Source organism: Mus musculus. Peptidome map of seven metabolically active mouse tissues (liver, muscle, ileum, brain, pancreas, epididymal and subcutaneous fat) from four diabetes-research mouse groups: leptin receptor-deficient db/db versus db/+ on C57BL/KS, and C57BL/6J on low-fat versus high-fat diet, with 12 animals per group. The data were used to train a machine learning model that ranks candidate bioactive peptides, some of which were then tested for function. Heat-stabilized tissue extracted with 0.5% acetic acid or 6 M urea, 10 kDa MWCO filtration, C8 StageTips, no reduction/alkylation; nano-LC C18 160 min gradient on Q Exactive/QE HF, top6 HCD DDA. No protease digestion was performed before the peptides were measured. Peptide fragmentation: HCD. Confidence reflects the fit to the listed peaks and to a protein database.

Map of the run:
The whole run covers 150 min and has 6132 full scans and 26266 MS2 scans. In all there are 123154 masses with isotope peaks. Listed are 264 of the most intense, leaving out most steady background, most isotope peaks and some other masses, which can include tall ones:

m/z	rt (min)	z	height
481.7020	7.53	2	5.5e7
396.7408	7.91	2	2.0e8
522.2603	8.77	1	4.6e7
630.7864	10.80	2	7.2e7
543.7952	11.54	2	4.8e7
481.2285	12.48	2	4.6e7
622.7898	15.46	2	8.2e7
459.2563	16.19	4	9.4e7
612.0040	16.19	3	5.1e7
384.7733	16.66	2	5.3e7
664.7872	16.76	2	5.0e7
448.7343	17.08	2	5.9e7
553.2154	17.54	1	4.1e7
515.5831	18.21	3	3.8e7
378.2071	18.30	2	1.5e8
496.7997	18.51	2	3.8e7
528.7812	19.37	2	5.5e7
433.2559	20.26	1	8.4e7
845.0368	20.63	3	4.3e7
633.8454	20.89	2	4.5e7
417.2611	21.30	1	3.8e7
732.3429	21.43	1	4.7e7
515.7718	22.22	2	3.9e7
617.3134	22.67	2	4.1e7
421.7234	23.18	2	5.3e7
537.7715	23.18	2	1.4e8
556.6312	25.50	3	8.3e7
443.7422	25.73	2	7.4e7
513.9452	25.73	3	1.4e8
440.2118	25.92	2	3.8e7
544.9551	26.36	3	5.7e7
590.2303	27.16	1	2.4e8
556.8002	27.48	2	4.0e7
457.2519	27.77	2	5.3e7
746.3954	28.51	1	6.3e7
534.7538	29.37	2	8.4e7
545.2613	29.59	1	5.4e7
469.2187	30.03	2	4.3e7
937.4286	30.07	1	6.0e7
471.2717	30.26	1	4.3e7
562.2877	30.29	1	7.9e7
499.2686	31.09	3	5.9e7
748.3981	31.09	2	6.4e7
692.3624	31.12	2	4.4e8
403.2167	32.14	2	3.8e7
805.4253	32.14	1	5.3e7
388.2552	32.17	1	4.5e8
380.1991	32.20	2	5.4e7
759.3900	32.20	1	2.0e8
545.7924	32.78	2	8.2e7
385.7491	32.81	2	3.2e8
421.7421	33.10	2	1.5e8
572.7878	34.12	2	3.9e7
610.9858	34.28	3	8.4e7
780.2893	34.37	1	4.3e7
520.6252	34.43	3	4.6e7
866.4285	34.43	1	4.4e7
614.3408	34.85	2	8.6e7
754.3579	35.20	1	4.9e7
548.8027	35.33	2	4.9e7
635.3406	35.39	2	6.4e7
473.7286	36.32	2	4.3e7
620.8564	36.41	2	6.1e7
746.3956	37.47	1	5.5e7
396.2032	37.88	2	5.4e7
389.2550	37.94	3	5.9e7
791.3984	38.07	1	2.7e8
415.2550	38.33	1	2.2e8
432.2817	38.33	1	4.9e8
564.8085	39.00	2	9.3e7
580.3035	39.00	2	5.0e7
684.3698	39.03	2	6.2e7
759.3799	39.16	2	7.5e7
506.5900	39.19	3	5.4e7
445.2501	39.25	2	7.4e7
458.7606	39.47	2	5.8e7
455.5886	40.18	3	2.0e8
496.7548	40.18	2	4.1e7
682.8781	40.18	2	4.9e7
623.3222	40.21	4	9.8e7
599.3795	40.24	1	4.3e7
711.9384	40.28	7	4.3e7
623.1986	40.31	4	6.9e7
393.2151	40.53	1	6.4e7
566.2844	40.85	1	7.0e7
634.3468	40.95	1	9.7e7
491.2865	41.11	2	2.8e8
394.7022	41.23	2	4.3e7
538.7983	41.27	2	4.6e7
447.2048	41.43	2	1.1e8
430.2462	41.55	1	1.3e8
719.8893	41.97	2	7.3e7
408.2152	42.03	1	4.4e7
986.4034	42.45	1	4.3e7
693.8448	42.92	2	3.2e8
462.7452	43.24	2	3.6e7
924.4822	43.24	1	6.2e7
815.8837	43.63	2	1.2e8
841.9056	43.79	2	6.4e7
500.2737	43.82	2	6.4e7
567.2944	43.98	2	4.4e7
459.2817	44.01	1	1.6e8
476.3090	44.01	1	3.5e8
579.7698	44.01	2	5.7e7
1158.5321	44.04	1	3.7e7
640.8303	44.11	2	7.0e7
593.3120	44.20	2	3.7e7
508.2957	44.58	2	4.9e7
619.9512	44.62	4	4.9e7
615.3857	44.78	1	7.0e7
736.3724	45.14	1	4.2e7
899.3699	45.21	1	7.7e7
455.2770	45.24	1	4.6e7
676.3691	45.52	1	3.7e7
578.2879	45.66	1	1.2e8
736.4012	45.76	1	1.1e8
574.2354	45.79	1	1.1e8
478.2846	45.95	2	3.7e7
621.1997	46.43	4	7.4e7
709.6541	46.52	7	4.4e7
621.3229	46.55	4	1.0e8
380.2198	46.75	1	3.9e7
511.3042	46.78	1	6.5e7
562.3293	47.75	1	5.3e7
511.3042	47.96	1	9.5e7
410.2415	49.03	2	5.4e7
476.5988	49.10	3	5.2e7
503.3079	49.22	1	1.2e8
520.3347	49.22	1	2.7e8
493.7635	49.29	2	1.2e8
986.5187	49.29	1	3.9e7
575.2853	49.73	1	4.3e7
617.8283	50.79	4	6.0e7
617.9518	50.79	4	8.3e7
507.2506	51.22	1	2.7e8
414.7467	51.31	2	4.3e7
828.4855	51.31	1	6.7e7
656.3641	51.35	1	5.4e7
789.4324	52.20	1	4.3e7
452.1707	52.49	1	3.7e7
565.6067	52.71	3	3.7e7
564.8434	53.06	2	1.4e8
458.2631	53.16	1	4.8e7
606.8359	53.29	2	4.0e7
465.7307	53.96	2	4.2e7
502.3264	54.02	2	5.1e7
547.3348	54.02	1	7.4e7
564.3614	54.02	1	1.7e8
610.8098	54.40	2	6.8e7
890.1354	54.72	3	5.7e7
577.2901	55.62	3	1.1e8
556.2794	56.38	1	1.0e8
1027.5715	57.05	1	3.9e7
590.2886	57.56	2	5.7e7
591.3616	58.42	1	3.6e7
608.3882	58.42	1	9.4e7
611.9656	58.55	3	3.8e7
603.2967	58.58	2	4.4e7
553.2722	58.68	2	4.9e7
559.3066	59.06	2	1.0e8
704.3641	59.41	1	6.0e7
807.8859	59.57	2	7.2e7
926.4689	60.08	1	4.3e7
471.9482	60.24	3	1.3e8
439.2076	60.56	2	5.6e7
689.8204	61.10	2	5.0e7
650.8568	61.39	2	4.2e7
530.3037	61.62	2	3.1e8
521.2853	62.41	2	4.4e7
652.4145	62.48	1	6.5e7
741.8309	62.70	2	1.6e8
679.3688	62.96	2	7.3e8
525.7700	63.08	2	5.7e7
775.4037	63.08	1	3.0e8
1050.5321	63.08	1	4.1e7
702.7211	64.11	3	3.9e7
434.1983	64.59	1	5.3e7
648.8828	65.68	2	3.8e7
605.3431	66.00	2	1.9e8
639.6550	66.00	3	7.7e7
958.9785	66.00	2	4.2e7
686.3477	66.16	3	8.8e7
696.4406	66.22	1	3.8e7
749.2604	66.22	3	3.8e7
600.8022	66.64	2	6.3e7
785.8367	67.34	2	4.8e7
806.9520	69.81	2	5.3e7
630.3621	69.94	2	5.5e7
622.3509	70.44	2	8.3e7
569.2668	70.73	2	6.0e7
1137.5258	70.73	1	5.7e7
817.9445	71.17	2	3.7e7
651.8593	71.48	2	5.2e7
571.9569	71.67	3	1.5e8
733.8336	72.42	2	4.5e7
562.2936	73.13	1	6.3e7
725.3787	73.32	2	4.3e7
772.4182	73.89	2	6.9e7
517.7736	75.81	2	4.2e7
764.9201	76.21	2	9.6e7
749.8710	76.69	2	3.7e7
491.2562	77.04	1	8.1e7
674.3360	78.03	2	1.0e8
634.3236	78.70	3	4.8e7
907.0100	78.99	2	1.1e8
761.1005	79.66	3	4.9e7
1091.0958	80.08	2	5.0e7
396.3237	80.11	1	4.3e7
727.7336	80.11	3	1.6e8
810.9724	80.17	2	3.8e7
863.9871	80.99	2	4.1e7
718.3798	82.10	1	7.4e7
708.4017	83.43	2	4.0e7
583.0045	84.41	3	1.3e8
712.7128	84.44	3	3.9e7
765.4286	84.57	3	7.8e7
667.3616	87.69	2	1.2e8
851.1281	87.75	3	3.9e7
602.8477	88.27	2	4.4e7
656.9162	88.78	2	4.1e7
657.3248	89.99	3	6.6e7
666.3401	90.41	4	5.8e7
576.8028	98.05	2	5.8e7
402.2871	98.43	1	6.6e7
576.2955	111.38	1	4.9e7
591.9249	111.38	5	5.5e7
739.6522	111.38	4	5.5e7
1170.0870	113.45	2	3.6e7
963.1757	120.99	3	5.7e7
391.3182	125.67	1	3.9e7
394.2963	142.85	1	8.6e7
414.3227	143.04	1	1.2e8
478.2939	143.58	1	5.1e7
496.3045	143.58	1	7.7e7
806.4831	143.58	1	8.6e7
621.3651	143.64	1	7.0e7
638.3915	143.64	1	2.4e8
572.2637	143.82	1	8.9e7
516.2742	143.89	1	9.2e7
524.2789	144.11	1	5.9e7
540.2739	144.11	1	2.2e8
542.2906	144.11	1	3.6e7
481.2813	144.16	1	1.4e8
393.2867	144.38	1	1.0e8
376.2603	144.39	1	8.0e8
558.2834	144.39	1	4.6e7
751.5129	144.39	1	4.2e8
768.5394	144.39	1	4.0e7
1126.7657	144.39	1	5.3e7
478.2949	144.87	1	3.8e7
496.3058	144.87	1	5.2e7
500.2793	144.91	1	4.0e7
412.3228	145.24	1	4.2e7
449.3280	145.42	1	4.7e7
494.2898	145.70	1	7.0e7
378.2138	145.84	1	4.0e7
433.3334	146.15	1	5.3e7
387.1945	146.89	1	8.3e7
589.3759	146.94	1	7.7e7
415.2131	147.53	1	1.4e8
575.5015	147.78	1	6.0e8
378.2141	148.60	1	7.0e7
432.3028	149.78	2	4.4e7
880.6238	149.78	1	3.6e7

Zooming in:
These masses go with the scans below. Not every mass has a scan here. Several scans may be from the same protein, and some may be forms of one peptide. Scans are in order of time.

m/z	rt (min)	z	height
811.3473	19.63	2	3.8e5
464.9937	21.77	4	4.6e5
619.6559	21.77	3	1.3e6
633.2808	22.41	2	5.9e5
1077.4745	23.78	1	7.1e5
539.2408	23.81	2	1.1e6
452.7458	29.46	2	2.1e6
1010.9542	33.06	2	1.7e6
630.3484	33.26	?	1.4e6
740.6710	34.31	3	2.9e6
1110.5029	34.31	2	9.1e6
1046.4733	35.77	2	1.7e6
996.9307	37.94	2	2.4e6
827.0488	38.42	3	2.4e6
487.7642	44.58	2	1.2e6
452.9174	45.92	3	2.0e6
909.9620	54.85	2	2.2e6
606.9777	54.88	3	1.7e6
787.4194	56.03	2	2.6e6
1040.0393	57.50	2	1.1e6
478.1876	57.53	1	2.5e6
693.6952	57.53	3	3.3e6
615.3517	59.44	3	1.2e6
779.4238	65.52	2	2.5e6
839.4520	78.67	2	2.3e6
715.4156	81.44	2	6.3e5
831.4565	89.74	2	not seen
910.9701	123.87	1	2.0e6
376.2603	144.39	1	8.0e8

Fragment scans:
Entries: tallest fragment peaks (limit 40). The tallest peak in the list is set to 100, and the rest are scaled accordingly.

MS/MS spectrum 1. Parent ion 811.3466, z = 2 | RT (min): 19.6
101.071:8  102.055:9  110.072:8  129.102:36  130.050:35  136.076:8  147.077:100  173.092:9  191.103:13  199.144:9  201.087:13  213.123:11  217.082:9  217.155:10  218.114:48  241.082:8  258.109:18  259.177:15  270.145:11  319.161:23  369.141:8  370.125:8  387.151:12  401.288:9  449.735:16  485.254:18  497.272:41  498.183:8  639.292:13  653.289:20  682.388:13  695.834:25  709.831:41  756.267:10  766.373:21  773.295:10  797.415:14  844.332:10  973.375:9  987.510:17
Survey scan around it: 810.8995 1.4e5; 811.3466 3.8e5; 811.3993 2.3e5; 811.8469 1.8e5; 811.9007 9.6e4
Putative IDs: {"QEEEQEAEGSSVTAQ": "99%"}
From: Calcitonin gene-related peptide 1 (Calca, Q99JA0)
Fragment annotation: [(147.077, "y1"), (218.114, "y2"), (319.161, "y3"), (258.109, "b2"), (387.151, "b3"), (773.295, "b6"), (844.332, "b7"), (973.375, "b8"), (130.050, "y1-NH3"), (201.087, "y2-NH3"), (241.082, "b2-NH3"), (369.141, "b3-H2O"), (370.125, "b3-NH3"), (498.183, "b4-H2O"), (756.267, "b6-NH3"), (101.071, "a1"), (173.092, "internal TA"), (102.055, "imm E")]

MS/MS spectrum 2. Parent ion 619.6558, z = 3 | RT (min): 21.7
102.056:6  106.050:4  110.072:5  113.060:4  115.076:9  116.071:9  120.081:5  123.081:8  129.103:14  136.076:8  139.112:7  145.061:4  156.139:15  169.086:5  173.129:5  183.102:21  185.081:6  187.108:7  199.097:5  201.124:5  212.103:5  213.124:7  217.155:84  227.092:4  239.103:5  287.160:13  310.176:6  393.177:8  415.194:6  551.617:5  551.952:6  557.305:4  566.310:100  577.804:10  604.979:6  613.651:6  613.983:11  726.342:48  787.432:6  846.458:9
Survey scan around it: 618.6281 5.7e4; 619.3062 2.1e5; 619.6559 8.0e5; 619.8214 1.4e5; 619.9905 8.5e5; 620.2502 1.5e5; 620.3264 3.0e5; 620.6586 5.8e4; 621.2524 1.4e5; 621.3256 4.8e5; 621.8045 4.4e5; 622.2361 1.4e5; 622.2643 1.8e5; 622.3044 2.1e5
Putative IDs: {"REEPVDSRTPVTERVS": "90%"}
From: Methyl-CpG-binding protein 2 (Mecp2, Q9Z2D6)
Fragment annotation: [(106.050, "y1"), (787.432, "y7"), (566.310, "y10(2+)"), (415.194, "b3"), (726.342, "b6"), (187.108, "y2-H2O"), (557.305, "y10-H2O(2+)"), (199.097, "b3-H2O(2+)"), (613.651, "p-H2O(3+)"), (613.983, "p-NH3(3+)"), (102.056, "imm E")]

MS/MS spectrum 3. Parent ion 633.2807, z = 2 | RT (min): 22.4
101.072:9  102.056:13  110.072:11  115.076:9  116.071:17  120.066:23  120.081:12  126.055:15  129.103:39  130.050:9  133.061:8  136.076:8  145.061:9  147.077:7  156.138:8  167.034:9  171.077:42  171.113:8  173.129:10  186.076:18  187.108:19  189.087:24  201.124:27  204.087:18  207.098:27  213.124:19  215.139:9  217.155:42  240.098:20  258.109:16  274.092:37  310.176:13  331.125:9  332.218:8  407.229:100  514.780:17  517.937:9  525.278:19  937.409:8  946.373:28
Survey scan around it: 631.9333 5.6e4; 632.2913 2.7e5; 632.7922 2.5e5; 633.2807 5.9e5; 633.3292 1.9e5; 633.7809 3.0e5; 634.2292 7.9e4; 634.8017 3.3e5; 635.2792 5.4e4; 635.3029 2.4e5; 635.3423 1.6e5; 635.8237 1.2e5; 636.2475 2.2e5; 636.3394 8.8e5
Putative IDs: {"(ac)-ASGADSKGDDLST": "90%"}
From: Transitional endoplasmic reticulum ATPase (Vcp, Q01853)
Fragment annotation: [(120.066, "y1"), (207.098, "y2"), (937.409, "y9"), (258.109, "b3"), (946.373, "b10"), (102.056, "y1-H2O"), (189.087, "y2-H2O"), (240.098, "b3-H2O"), (331.125, "internal SGAD")]

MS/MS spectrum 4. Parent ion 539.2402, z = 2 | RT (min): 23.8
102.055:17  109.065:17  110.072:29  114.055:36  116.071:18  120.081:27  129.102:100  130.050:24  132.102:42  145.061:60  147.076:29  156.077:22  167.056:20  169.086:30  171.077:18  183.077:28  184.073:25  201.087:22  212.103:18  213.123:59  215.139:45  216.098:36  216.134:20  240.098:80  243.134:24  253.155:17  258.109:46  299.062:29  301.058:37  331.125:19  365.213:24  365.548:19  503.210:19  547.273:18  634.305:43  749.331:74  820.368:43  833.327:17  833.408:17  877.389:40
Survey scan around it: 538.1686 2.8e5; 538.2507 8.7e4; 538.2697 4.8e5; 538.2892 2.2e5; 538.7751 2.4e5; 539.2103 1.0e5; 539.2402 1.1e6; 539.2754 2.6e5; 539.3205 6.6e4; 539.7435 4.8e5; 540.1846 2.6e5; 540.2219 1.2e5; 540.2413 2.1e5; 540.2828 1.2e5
Putative IDs: {"(ac)-ASGADSKGDDL": "99%"}
From: Transitional endoplasmic reticulum ATPase (Vcp, Q01853)
Fragment annotation: [(132.102, "y1"), (547.273, "y5"), (634.305, "y6"), (749.331, "y7"), (820.368, "y8"), (877.389, "y9"), (114.055, "b1"), (201.087, "b2"), (258.109, "b3"), (183.077, "b2-H2O"), (240.098, "b3-H2O"), (216.098, "internal SGA"), (331.125, "internal SGAD")]

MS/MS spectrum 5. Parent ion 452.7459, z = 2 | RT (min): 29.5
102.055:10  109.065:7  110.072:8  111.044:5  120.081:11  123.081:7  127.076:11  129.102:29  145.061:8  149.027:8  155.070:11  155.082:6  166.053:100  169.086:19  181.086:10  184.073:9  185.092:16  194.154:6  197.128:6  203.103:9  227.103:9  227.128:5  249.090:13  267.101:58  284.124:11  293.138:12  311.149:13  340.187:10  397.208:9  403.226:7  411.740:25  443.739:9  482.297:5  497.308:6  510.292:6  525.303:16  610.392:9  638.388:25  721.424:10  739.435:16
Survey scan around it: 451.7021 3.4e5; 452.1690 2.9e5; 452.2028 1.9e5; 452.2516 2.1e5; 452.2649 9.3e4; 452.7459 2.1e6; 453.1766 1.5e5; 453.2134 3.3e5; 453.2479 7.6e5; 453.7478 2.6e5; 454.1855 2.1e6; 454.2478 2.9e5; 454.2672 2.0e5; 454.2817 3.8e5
Putative IDs: {"KGPELLTM(ox)": "80%", "something unlisted": "20%"}
From: Transitional endoplasmic reticulum ATPase (Vcp, Q01853), if the peptide is right
Fragment annotation: [(166.053, "y1"), (267.101, "y2"), (525.303, "b5"), (638.388, "b6"), (739.435, "b7"), (203.103, "y2-CH4SO"), (249.090, "y2-H2O"), (721.424, "b7-H2O"), (497.308, "a5"), (610.392, "a6"), (443.739, "p-H2O(2+)"), (155.082, "internal GP"), (227.103, "internal PE"), (284.124, "internal GPE"), (340.187, "internal PEL"), (397.208, "internal GPEL"), (102.055, "imm E")]

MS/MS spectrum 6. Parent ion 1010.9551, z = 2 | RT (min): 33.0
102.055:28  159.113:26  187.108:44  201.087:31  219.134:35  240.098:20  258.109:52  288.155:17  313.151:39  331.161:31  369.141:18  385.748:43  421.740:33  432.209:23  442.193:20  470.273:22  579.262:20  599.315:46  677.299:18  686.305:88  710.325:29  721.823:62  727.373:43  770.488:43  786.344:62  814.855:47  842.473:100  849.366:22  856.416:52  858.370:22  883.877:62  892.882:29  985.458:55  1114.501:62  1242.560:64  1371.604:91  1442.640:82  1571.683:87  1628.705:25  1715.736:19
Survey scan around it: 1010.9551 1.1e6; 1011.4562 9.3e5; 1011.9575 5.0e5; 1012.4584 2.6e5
Putative IDs: {"ARELEQEEEQEAEGSSVT": "99%"}
From: Calcitonin gene-related peptide 1 (Calca, Q99JA0)
Fragment annotation: [(219.134, "y2"), (579.262, "y6"), (470.273, "b4"), (599.315, "b5"), (727.373, "b6"), (856.416, "b7"), (985.458, "b8"), (1114.501, "b9"), (1242.560, "b10"), (1371.604, "b11"), (686.305, "b11(2+)"), (1442.640, "b12"), (721.823, "b12(2+)"), (1571.683, "b13"), (786.344, "b13(2+)"), (1628.705, "b14"), (814.855, "b14(2+)"), (1715.736, "b15"), (858.370, "b15(2+)"), (102.055, "y1-H2O"), (288.155, "y3-H2O"), (432.209, "y5-H2O"), (677.299, "b11-H2O(2+)"), (849.366, "b15-H2O(2+)"), (892.882, "b16-H2O(2+)"), (159.113, "internal SV-CO"), (187.108, "internal SV"), (201.087, "internal EA"), (240.098, "internal EQ-H2O"), (258.109, "internal EQ"), (331.161, "internal GSSV")]

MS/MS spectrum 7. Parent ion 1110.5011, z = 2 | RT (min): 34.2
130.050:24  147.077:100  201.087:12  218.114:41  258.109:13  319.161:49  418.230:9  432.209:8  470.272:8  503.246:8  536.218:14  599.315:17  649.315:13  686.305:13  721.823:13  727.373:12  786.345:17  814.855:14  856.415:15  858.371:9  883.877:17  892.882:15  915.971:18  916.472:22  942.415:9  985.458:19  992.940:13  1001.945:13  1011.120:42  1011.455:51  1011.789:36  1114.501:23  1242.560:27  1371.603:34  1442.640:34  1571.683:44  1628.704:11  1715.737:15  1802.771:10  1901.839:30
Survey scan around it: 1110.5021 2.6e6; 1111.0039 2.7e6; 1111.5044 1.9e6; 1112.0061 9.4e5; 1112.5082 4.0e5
Against scan 6, this peptide measures about 199.09 Da heavier. Shared peaks include that scan's b12, b12(2+), b13, b13(2+), b14, b14(2+), b15 and b15(2+). Moved by the same mass: scan 6's y2 to 418.230 (y4 here).
Putative IDs: {"ARELEQEEEQEAEGSSVTAQ": "99%"}
From: Calcitonin gene-related peptide 1 (Calca, Q99JA0)
Fragment annotation: [(147.077, "y1"), (218.114, "y2"), (319.161, "y3"), (418.230, "y4"), (649.315, "y7"), (470.272, "b4"), (599.315, "b5"), (727.373, "b6"), (856.415, "b7"), (985.458, "b8"), (1114.501, "b9"), (1242.560, "b10"), (1371.603, "b11"), (686.305, "b11(2+)"), (1442.640, "b12"), (721.823, "b12(2+)"), (1571.683, "b13"), (786.345, "b13(2+)"), (1628.704, "b14"), (814.855, "b14(2+)"), (1715.737, "b15"), (858.371, "b15(2+)"), (1802.771, "b16"), (1901.839, "b17"), (1001.945, "b18(2+)"), (130.050, "y1-NH3"), (201.087, "y2-NH3"), (892.882, "b16-H2O(2+)"), (942.415, "b17-H2O(2+)"), (992.940, "b18-H2O(2+)"), (258.109, "internal EQ")]

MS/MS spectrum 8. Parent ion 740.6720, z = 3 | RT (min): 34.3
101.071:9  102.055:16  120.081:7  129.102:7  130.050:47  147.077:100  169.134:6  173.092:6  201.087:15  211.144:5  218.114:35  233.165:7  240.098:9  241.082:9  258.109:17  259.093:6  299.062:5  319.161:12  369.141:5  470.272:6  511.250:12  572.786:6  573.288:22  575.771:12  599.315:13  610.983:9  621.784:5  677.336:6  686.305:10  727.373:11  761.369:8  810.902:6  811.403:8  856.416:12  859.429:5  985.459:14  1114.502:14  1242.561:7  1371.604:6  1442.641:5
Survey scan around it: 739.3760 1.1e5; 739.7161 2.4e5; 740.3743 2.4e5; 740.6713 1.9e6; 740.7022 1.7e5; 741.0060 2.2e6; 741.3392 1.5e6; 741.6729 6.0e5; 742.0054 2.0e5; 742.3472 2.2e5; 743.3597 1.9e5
The same neutral mass as scan 7, in a different charge state and at about the same time. The peaks in common include that scan's b9, b10, b11, b11(2+), b12, y1, y2 and y3.
Putative IDs: {"ARELEQEEEQEAEGSSVTAQ": "99%"}
From: Calcitonin gene-related peptide 1 (Calca, Q99JA0)
Fragment annotation: [(147.077, "y1"), (218.114, "y2"), (319.161, "y3"), (470.272, "b4"), (599.315, "b5"), (727.373, "b6"), (856.416, "b7"), (985.459, "b8"), (1114.502, "b9"), (1242.561, "b10"), (621.784, "b10(2+)"), (1371.604, "b11"), (686.305, "b11(2+)"), (1442.641, "b12"), (130.050, "y1-NH3"), (201.087, "y2-NH3"), (173.092, "internal TA"), (240.098, "internal EQ-H2O"), (241.082, "internal EE-H2O"), (258.109, "internal EQ"), (259.093, "internal EE"), (101.071, "imm Q"), (102.055, "imm E")]

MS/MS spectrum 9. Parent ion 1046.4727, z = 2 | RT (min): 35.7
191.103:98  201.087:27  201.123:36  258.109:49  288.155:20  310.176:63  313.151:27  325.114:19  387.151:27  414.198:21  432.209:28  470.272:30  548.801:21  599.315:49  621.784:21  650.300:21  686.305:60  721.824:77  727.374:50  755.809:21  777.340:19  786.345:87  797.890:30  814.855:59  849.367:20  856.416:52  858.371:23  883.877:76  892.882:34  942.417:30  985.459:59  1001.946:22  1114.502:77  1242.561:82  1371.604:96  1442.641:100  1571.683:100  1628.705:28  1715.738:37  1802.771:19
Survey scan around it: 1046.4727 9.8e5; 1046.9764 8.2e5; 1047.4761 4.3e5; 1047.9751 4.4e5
Against scan 6, this peptide measures about 71.04 Da heavier. The peaks in common include that scan's b12, b12(2+), b13, b13(2+), b14, b14(2+), b15 and b15(2+). Shifted by that mass: scan 6's y6 to 650.300 (y7 here).
Putative IDs: {"ARELEQEEEQEAEGSSVTA": "99%"}
From: Calcitonin gene-related peptide 1 (Calca, Q99JA0)
Fragment annotation: [(191.103, "y2"), (650.300, "y7"), (470.272, "b4"), (599.315, "b5"), (727.374, "b6"), (856.416, "b7"), (985.459, "b8"), (1114.502, "b9"), (1242.561, "b10"), (621.784, "b10(2+)"), (1371.604, "b11"), (686.305, "b11(2+)"), (1442.641, "b12"), (721.824, "b12(2+)"), (1571.683, "b13"), (786.345, "b13(2+)"), (1628.705, "b14"), (814.855, "b14(2+)"), (1715.738, "b15"), (858.371, "b15(2+)"), (1802.771, "b16"), (1001.946, "b18(2+)"), (777.340, "b13-H2O(2+)"), (849.367, "b15-H2O(2+)"), (892.882, "b16-H2O(2+)"), (942.417, "b17-H2O(2+)"), (201.087, "internal EA"), (201.123, "internal VT"), (258.109, "internal EQ"), (288.155, "internal SVT"), (387.151, "internal EQE")]

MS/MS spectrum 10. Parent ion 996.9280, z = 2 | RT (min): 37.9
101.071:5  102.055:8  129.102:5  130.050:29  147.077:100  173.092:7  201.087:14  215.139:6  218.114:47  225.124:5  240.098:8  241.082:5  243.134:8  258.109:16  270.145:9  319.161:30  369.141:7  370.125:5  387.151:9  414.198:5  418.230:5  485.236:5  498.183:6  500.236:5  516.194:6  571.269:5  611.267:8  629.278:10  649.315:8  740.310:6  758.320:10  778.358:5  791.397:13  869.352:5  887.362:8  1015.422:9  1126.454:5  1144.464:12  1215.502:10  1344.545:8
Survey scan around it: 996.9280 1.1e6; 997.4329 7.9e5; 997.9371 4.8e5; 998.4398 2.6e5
Against scan 7, the neutral mass is about 227.15 Da lighter. The peaks in common include scan 7's y1, y2, y3, y4 and y7. Shifted by that mass: scan 7's b6 to 500.236 (b4 here), b7 to 629.278 (b5 here), b8 to 758.320 (b6 here), b9 to 887.362 (b7 here), b10 to 1015.422 (b8 here).
Putative IDs: {"ELEQEEEQEAEGSSVTAQ": "90%"}
From: Calcitonin gene-related peptide 1 (Calca, Q99JA0)
Fragment annotation: [(147.077, "y1"), (218.114, "y2"), (319.161, "y3"), (418.230, "y4"), (649.315, "y7"), (778.358, "y8"), (243.134, "b2"), (500.236, "b4"), (629.278, "b5"), (758.320, "b6"), (887.362, "b7"), (1015.422, "b8"), (1144.464, "b9"), (1215.502, "b10"), (1344.545, "b11"), (130.050, "y1-NH3"), (201.087, "y2-NH3"), (225.124, "b2-H2O"), (611.267, "b5-H2O"), (740.310, "b6-H2O"), (869.352, "b7-H2O"), (1126.454, "b9-H2O"), (102.055, "a1"), (215.139, "a2"), (173.092, "internal TA"), (240.098, "internal EQ-H2O"), (258.109, "internal EQ"), (369.141, "internal EQE-H2O"), (387.151, "internal EQE"), (516.194, "internal EQEE"), (101.071, "imm Q")]

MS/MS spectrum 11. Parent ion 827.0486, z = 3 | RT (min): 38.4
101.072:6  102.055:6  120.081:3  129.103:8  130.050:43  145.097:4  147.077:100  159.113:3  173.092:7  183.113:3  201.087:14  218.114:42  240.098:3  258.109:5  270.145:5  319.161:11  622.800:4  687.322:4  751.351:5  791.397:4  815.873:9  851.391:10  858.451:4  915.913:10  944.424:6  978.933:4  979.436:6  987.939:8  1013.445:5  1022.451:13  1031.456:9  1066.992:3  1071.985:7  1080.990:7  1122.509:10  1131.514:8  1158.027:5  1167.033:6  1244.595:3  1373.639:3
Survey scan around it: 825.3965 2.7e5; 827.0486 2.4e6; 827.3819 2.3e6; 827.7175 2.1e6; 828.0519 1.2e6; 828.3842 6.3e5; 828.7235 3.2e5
Compared with scan 8, the neutral mass is about 259.13 Da heavier. Recurring here: scan 8's y1, y2 and y3. Moved by the same mass, divided by the ion's charge: scan 8's b5 to 858.451 (b7 here), b8 to 1244.595 (b10 here), b9 to 1373.639 (b11 here), b10(2+) to 751.351 (b12(2+) here), b11(2+) to 815.873 (b13(2+) here).
Putative IDs: {"MKARELEQEEEQEAEGSSVTAQ": "98%"}
From: Calcitonin gene-related peptide 1 (Calca, Q99JA0)
Fragment annotation: [(147.077, "y1"), (218.114, "y2"), (319.161, "y3"), (858.451, "b7"), (1244.595, "b10"), (622.800, "b10(2+)"), (1373.639, "b11"), (687.322, "b11(2+)"), (751.351, "b12(2+)"), (815.873, "b13(2+)"), (851.391, "b14(2+)"), (915.913, "b15(2+)"), (944.424, "b16(2+)"), (987.939, "b17(2+)"), (1031.456, "b18(2+)"), (1080.990, "b19(2+)"), (1131.514, "b20(2+)"), (1167.033, "b21(2+)"), (130.050, "y1-NH3"), (201.087, "y2-NH3"), (978.933, "b17-H2O(2+)"), (979.436, "b17-NH3(2+)"), (1022.451, "b18-H2O(2+)"), (1071.985, "b19-H2O(2+)"), (1122.509, "b20-H2O(2+)"), (1158.027, "b21-H2O(2+)"), (145.097, "internal TA-CO"), (173.092, "internal TA"), (240.098, "internal EQ-H2O"), (258.109, "internal EQ"), (101.072, "imm Q"), (102.055, "imm E")]

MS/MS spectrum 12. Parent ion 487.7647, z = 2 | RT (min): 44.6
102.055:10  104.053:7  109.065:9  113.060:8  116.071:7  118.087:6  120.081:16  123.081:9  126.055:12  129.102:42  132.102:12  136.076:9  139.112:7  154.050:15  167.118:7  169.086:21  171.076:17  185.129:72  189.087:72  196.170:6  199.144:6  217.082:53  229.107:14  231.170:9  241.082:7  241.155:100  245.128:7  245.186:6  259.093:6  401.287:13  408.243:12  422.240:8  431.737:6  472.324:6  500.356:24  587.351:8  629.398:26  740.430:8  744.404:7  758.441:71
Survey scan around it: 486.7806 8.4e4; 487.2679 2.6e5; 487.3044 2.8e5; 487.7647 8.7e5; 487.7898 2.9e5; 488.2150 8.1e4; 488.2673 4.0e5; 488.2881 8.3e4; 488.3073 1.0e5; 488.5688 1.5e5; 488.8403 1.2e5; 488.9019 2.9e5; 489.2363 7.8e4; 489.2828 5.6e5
Putative IDs: {"SEEEVRLL": "99%"}
From: Calcitonin gene-related peptide 1 (Calca, Q99JA0)
Fragment annotation: [(132.102, "y1"), (245.186, "y2"), (401.287, "y3"), (500.356, "y4"), (629.398, "y5"), (758.441, "y6"), (217.082, "b2"), (740.430, "y6-H2O"), (189.087, "a2"), (102.055, "imm E")]

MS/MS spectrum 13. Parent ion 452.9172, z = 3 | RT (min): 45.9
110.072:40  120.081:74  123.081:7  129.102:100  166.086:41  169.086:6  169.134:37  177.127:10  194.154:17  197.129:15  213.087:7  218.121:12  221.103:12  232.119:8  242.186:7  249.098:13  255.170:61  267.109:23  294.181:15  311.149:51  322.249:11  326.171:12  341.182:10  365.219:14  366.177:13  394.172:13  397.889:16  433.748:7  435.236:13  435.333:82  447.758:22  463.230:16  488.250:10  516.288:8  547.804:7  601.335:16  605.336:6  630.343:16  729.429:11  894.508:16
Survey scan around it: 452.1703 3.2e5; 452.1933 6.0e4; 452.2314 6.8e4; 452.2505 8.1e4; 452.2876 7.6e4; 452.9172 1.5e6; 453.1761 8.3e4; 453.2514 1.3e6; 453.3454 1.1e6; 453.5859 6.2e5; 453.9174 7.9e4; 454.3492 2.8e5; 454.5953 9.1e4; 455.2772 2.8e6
Putative IDs: {"PVEHPDKFLKF": "99%"}
From: Transitional endoplasmic reticulum ATPase (Vcp, Q01853)
Fragment annotation: [(166.086, "y1"), (294.181, "y2"), (894.508, "y7"), (447.758, "y7(2+)"), (516.288, "y8(2+)"), (630.343, "y10(2+)"), (197.129, "b2"), (326.171, "b3"), (463.230, "b4"), (232.119, "b4(2+)"), (169.134, "a2"), (435.236, "a4"), (341.182, "internal PDK"), (366.177, "internal VEH"), (488.250, "internal PDKF"), (601.335, "internal PDKFL"), (729.429, "internal PDKFLK"), (110.072, "imm H"), (120.081, "imm F")]

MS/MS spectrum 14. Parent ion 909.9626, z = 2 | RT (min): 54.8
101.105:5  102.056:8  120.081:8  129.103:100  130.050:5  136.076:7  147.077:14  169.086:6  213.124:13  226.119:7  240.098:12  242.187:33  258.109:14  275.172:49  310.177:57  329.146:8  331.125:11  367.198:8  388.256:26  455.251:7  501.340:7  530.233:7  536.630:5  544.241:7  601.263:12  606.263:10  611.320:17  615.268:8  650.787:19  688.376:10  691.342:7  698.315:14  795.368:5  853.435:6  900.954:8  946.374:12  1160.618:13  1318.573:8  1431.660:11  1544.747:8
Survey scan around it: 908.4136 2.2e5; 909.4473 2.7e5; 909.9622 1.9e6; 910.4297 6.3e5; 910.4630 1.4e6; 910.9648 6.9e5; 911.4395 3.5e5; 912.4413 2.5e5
Putative IDs: {"(ac)-ASGADSKGDDLSTAILKQ": "99%"}
From: Transitional endoplasmic reticulum ATPase (Vcp, Q01853)
Fragment annotation: [(147.077, "y1"), (275.172, "y2"), (388.256, "y3"), (501.340, "y4"), (1160.618, "y11"), (688.376, "y13(2+)"), (853.435, "y17(2+)"), (258.109, "b3"), (329.146, "b4"), (946.374, "b10"), (530.233, "b11(2+)"), (1318.573, "b14"), (1431.660, "b15"), (1544.747, "b16"), (130.050, "y1-NH3"), (240.098, "b3-H2O"), (698.315, "b8-H2O"), (615.268, "b13-H2O(2+)"), (650.787, "b14-H2O(2+)"), (900.954, "p-H2O(2+)"), (242.187, "internal LK"), (331.125, "internal SGAD")]

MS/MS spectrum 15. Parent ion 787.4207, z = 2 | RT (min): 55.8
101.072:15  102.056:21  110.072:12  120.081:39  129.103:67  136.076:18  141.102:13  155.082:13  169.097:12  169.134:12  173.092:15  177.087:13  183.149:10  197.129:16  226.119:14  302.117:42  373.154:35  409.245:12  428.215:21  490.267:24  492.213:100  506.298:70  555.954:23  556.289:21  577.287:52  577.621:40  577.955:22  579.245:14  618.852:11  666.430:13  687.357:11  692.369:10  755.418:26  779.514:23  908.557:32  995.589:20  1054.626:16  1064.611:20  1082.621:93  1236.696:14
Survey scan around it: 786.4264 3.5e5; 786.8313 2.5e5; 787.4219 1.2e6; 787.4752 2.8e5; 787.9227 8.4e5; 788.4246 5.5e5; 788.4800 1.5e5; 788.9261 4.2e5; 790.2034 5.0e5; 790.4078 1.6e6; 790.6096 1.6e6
Putative IDs: {"VPLRSILESSPGM(ox)AT": "99%"}
From: Calcitonin gene-related peptide 1 (Calca, Q99JA0)
Fragment annotation: [(492.213, "y5"), (579.245, "y6"), (197.129, "b2"), (666.430, "b6"), (779.514, "b7"), (908.557, "b8"), (995.589, "b9"), (1082.621, "b10"), (1236.696, "b12"), (618.852, "b12(2+)"), (692.369, "b13(2+)"), (102.056, "y1-H2O"), (173.092, "y2-H2O"), (428.215, "y5-CH4SO"), (1064.611, "b10-H2O"), (169.134, "a2"), (1054.626, "a10"), (755.418, "p-CH4SO(2+)"), (302.117, "internal PGM(ox)"), (373.154, "internal PGM(ox)A")]

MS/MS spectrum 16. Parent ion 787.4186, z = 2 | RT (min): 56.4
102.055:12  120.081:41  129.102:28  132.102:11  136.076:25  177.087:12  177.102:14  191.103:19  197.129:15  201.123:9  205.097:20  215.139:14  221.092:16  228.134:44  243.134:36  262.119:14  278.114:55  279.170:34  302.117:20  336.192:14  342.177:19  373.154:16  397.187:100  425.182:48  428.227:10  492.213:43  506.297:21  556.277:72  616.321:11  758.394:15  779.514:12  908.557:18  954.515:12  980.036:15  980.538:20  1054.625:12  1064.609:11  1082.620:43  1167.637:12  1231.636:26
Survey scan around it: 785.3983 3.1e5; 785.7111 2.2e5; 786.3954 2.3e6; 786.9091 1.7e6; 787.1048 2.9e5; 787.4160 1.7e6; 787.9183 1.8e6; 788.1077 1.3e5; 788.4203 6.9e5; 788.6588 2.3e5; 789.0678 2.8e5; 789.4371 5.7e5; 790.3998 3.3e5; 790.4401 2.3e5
The same precursor as scan 15. Shared peaks include scan 15's b2, b7, b8, b10 and y5.
Putative IDs: {"VPLRSILESSPGM(ox)AT": "90%"}
From: Calcitonin gene-related peptide 1 (Calca, Q99JA0)
Fragment annotation: [(191.103, "y2"), (492.213, "y5"), (197.129, "b2"), (779.514, "b7"), (908.557, "b8"), (1082.620, "b10"), (102.055, "y1-H2O"), (1064.609, "b10-H2O"), (1054.625, "a10")]

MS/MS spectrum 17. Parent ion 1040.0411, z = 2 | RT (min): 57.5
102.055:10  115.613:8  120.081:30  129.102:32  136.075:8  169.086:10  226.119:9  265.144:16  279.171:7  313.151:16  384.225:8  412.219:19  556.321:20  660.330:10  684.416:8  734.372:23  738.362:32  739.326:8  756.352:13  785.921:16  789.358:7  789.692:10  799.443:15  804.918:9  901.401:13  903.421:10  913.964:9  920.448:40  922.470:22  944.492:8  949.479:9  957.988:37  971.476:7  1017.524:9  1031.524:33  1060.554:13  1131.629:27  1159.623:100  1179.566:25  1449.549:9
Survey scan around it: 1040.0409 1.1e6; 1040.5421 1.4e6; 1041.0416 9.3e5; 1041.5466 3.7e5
Putative IDs: {"RSGGVVKDNFVPTNVGSEAF-(amid)": "90%"}
From: Calcitonin gene-related peptide 1 (Calca, Q99JA0)
Fragment annotation: [(920.448, "y9"), (556.321, "b6"), (684.416, "b7"), (799.443, "b8"), (1060.554, "b10"), (1159.623, "b11"), (785.921, "b15(2+)"), (922.470, "b18(2+)"), (957.988, "b19(2+)"), (903.421, "y9-NH3"), (913.964, "b18-NH3(2+)"), (949.479, "b19-NH3(2+)"), (1131.629, "a11"), (1031.524, "p-NH3(2+)"), (313.151, "internal PTN"), (412.219, "internal VPTN"), (102.055, "imm E"), (120.081, "imm F")]

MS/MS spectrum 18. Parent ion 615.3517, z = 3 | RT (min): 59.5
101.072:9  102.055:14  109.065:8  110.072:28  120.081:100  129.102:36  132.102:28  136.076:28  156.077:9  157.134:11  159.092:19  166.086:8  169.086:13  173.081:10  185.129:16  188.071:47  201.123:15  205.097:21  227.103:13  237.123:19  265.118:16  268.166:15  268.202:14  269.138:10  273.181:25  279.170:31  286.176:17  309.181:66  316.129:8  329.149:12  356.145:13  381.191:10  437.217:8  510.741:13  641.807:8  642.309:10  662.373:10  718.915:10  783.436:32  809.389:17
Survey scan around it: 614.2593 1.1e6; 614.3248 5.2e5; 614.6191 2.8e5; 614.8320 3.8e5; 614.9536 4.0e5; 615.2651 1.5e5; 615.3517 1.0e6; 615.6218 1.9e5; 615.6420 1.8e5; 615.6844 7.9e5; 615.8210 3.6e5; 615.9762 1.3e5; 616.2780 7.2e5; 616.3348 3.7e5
Putative IDs: {"NLRKSPVAKDVDLEFL": "90%"}
From: Transitional endoplasmic reticulum ATPase (Vcp, Q01853)
Fragment annotation: [(132.102, "y1"), (279.170, "y2"), (662.373, "b12(2+)"), (718.915, "b13(2+)"), (783.436, "b14(2+)"), (268.166, "internal PVA"), (102.055, "imm E"), (120.081, "imm F")]

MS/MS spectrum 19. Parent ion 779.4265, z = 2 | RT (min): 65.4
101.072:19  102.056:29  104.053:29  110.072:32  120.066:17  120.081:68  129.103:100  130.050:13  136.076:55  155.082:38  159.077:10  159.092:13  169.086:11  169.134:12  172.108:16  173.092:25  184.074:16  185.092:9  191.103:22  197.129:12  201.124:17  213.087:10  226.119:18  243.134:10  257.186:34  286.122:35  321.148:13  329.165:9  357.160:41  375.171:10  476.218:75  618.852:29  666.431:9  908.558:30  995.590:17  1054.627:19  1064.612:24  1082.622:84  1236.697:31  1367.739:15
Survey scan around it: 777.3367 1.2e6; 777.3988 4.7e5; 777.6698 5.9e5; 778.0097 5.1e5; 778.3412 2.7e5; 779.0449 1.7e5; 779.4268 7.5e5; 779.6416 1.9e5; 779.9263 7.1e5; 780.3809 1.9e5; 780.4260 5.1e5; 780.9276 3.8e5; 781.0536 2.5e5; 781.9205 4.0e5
Against scan 16, the neutral mass is about 15.98 Da lighter. Shared peaks include scan 16's b2, b8, b10 and y2. Shifted by that mass: that scan's y5 to 476.218.
Putative IDs: {"VPLRSILESSPGMAT": "99%"}
From: Calcitonin gene-related peptide 1 (Calca, Q99JA0)
Fragment annotation: [(120.066, "y1"), (191.103, "y2"), (476.218, "y5"), (197.129, "b2"), (666.431, "b6"), (908.558, "b8"), (995.590, "b9"), (1082.622, "b10"), (1236.697, "b12"), (618.852, "b12(2+)"), (1367.739, "b13"), (102.056, "y1-H2O"), (173.092, "y2-H2O"), (1064.612, "b10-H2O"), (169.134, "a2"), (1054.627, "a10"), (155.082, "internal PG"), (185.092, "internal SP"), (201.124, "internal SI"), (243.134, "internal LE"), (286.122, "internal PGM"), (357.160, "internal PGMA"), (104.053, "imm M")]

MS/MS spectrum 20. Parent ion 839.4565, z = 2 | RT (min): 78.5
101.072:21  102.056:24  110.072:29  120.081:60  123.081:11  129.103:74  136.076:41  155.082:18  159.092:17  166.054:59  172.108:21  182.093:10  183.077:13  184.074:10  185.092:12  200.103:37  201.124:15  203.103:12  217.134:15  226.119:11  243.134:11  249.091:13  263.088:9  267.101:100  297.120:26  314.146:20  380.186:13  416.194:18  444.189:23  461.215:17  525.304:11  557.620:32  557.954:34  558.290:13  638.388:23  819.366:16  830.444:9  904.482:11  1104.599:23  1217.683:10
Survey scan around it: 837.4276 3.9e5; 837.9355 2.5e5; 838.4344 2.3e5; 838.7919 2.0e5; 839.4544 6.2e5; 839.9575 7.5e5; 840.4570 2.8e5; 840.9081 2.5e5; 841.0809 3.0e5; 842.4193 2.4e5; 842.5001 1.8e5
Putative IDs: {"QANFISIKGPELLTM(ox)": "90%"}
From: Transitional endoplasmic reticulum ATPase (Vcp, Q01853)
Fragment annotation: [(166.054, "y1"), (267.101, "y2"), (380.186, "y3"), (904.482, "y8"), (1104.599, "y10"), (1217.683, "y11"), (200.103, "b2"), (314.146, "b3"), (461.215, "b4"), (203.103, "y2-CH4SO"), (249.091, "y2-H2O"), (182.093, "b2-H2O"), (183.077, "b2-NH3"), (297.120, "b3-NH3"), (444.189, "b4-NH3"), (101.072, "a1"), (172.108, "a2"), (830.444, "p-H2O(2+)"), (155.082, "internal GP"), (201.124, "internal IS"), (243.134, "internal EL"), (102.056, "imm E"), (120.081, "imm F")]

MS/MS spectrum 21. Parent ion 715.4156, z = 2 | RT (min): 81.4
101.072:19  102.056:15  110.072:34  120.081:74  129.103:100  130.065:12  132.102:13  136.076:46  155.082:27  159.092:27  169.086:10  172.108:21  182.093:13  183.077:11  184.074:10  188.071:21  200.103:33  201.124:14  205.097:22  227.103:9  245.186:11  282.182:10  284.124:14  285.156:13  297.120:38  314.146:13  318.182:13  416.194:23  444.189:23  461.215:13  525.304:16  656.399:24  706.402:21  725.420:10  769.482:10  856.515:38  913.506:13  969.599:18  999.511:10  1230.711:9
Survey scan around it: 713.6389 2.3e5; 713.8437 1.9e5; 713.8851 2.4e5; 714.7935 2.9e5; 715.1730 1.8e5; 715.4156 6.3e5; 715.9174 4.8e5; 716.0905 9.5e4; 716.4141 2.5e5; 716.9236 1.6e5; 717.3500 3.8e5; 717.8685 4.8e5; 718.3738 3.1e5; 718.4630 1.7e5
Against scan 20, the neutral mass is about 248.08 Da lighter. The peaks in common include scan 20's b2, b3 and b4. Moved by the same mass: scan 20's y3 to 132.102 (y1 here), y8 to 656.399 (y6 here), y10 to 856.515 (y8 here), y11 to 969.599 (y9 here).
Putative IDs: {"QANFISIKGPELL": "90%"}
From: Transitional endoplasmic reticulum ATPase (Vcp, Q01853)
Fragment annotation: [(132.102, "y1"), (245.186, "y2"), (656.399, "y6"), (769.482, "y7"), (856.515, "y8"), (969.599, "y9"), (1230.711, "y11"), (200.103, "b2"), (314.146, "b3"), (461.215, "b4"), (182.093, "b2-H2O"), (183.077, "b2-NH3"), (297.120, "b3-NH3"), (444.189, "b4-NH3"), (101.072, "a1"), (172.108, "a2"), (706.402, "p-H2O(2+)"), (155.082, "internal GP"), (201.124, "internal IS"), (227.103, "internal PE"), (284.124, "internal GPE"), (102.056, "imm E"), (120.081, "imm F")]

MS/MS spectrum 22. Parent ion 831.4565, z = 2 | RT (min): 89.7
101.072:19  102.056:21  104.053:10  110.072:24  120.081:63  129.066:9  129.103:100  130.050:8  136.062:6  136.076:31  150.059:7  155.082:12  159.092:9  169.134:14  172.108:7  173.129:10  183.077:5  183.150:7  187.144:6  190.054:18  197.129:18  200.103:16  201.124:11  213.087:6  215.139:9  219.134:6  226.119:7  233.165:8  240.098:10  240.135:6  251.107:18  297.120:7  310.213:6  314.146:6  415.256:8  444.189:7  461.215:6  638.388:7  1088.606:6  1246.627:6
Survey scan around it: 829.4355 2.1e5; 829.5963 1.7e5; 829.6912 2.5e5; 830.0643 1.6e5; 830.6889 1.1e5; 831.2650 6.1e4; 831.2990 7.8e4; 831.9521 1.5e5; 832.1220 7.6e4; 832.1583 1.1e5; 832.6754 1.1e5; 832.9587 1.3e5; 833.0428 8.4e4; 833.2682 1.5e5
Relative to scan 20, the neutral mass is about 16.00 Da lighter. Recurring here: that scan's b2, b3 and b4. Shifted by that mass: scan 20's y1 to 150.059, y2 to 251.107, y10 to 1088.606.
Putative IDs: {"QANFISIKGPELLTM": "90%"}
From: Transitional endoplasmic reticulum ATPase (Vcp, Q01853)
Fragment annotation: [(150.059, "y1"), (251.107, "y2"), (1088.606, "y10"), (200.103, "b2"), (314.146, "b3"), (461.215, "b4"), (183.077, "b2-NH3"), (297.120, "b3-NH3"), (444.189, "b4-NH3"), (101.072, "a1"), (172.108, "a2"), (102.056, "imm E"), (104.053, "imm M"), (120.081, "imm F")]

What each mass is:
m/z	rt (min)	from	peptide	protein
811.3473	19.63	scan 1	QEEEQEAEGSSVTAQ	Calca
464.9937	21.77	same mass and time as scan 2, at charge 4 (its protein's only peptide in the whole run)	REEPVDSRTPVTERVS	Mecp2 (rests on one peptide)
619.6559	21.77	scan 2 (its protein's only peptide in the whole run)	REEPVDSRTPVTERVS	Mecp2 (rests on one peptide)
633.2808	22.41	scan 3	(ac)-ASGADSKGDDLST	Vcp
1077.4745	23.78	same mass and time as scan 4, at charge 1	(ac)-ASGADSKGDDL	Vcp
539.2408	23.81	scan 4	(ac)-ASGADSKGDDL	Vcp
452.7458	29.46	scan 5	KGPELLTM(ox) (uncertain)	Vcp, if the peptide is right
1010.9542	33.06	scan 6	ARELEQEEEQEAEGSSVT	Calca
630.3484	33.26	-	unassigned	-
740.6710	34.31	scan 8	ARELEQEEEQEAEGSSVTAQ	Calca
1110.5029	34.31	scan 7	ARELEQEEEQEAEGSSVTAQ	Calca
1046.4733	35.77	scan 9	ARELEQEEEQEAEGSSVTA	Calca
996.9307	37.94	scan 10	ELEQEEEQEAEGSSVTAQ	Calca
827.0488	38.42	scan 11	MKARELEQEEEQEAEGSSVTAQ	Calca
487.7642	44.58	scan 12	SEEEVRLL	Calca
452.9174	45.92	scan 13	PVEHPDKFLKF	Vcp
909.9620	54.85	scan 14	(ac)-ASGADSKGDDLSTAILKQ	Vcp
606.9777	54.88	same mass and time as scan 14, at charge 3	(ac)-ASGADSKGDDLSTAILKQ	Vcp
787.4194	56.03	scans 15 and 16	VPLRSILESSPGM(ox)AT	Calca
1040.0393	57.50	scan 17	RSGGVVKDNFVPTNVGSEAF-(amid)	Calca
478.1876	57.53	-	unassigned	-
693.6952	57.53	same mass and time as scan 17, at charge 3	RSGGVVKDNFVPTNVGSEAF-(amid)	Calca
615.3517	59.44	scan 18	NLRKSPVAKDVDLEFL	Vcp
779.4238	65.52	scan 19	VPLRSILESSPGMAT	Calca
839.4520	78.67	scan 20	QANFISIKGPELLTM(ox)	Vcp
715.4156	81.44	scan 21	QANFISIKGPELL	Vcp
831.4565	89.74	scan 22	QANFISIKGPELLTM	Vcp
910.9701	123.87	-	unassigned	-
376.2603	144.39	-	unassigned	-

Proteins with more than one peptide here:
- Scans 1, 6, 7, 8, 9, 10, 11, 12, 15, 16, 17 and 19: 9 peptides of Calcitonin gene-related peptide 1 (Calca, Q99JA0). These scans cover residues 26-40, 42-49, 59-80 and 100-119 of its 128 residues.
- Scans 3, 4, 13, 14, 18, 20, 21 and 22: 7 peptides of Transitional endoplasmic reticulum ATPase (Vcp, Q01853). These scans cover residues 2-19, 496-506, 536-550 and 660-675 of its 806 residues. Scan 5 may belong here too.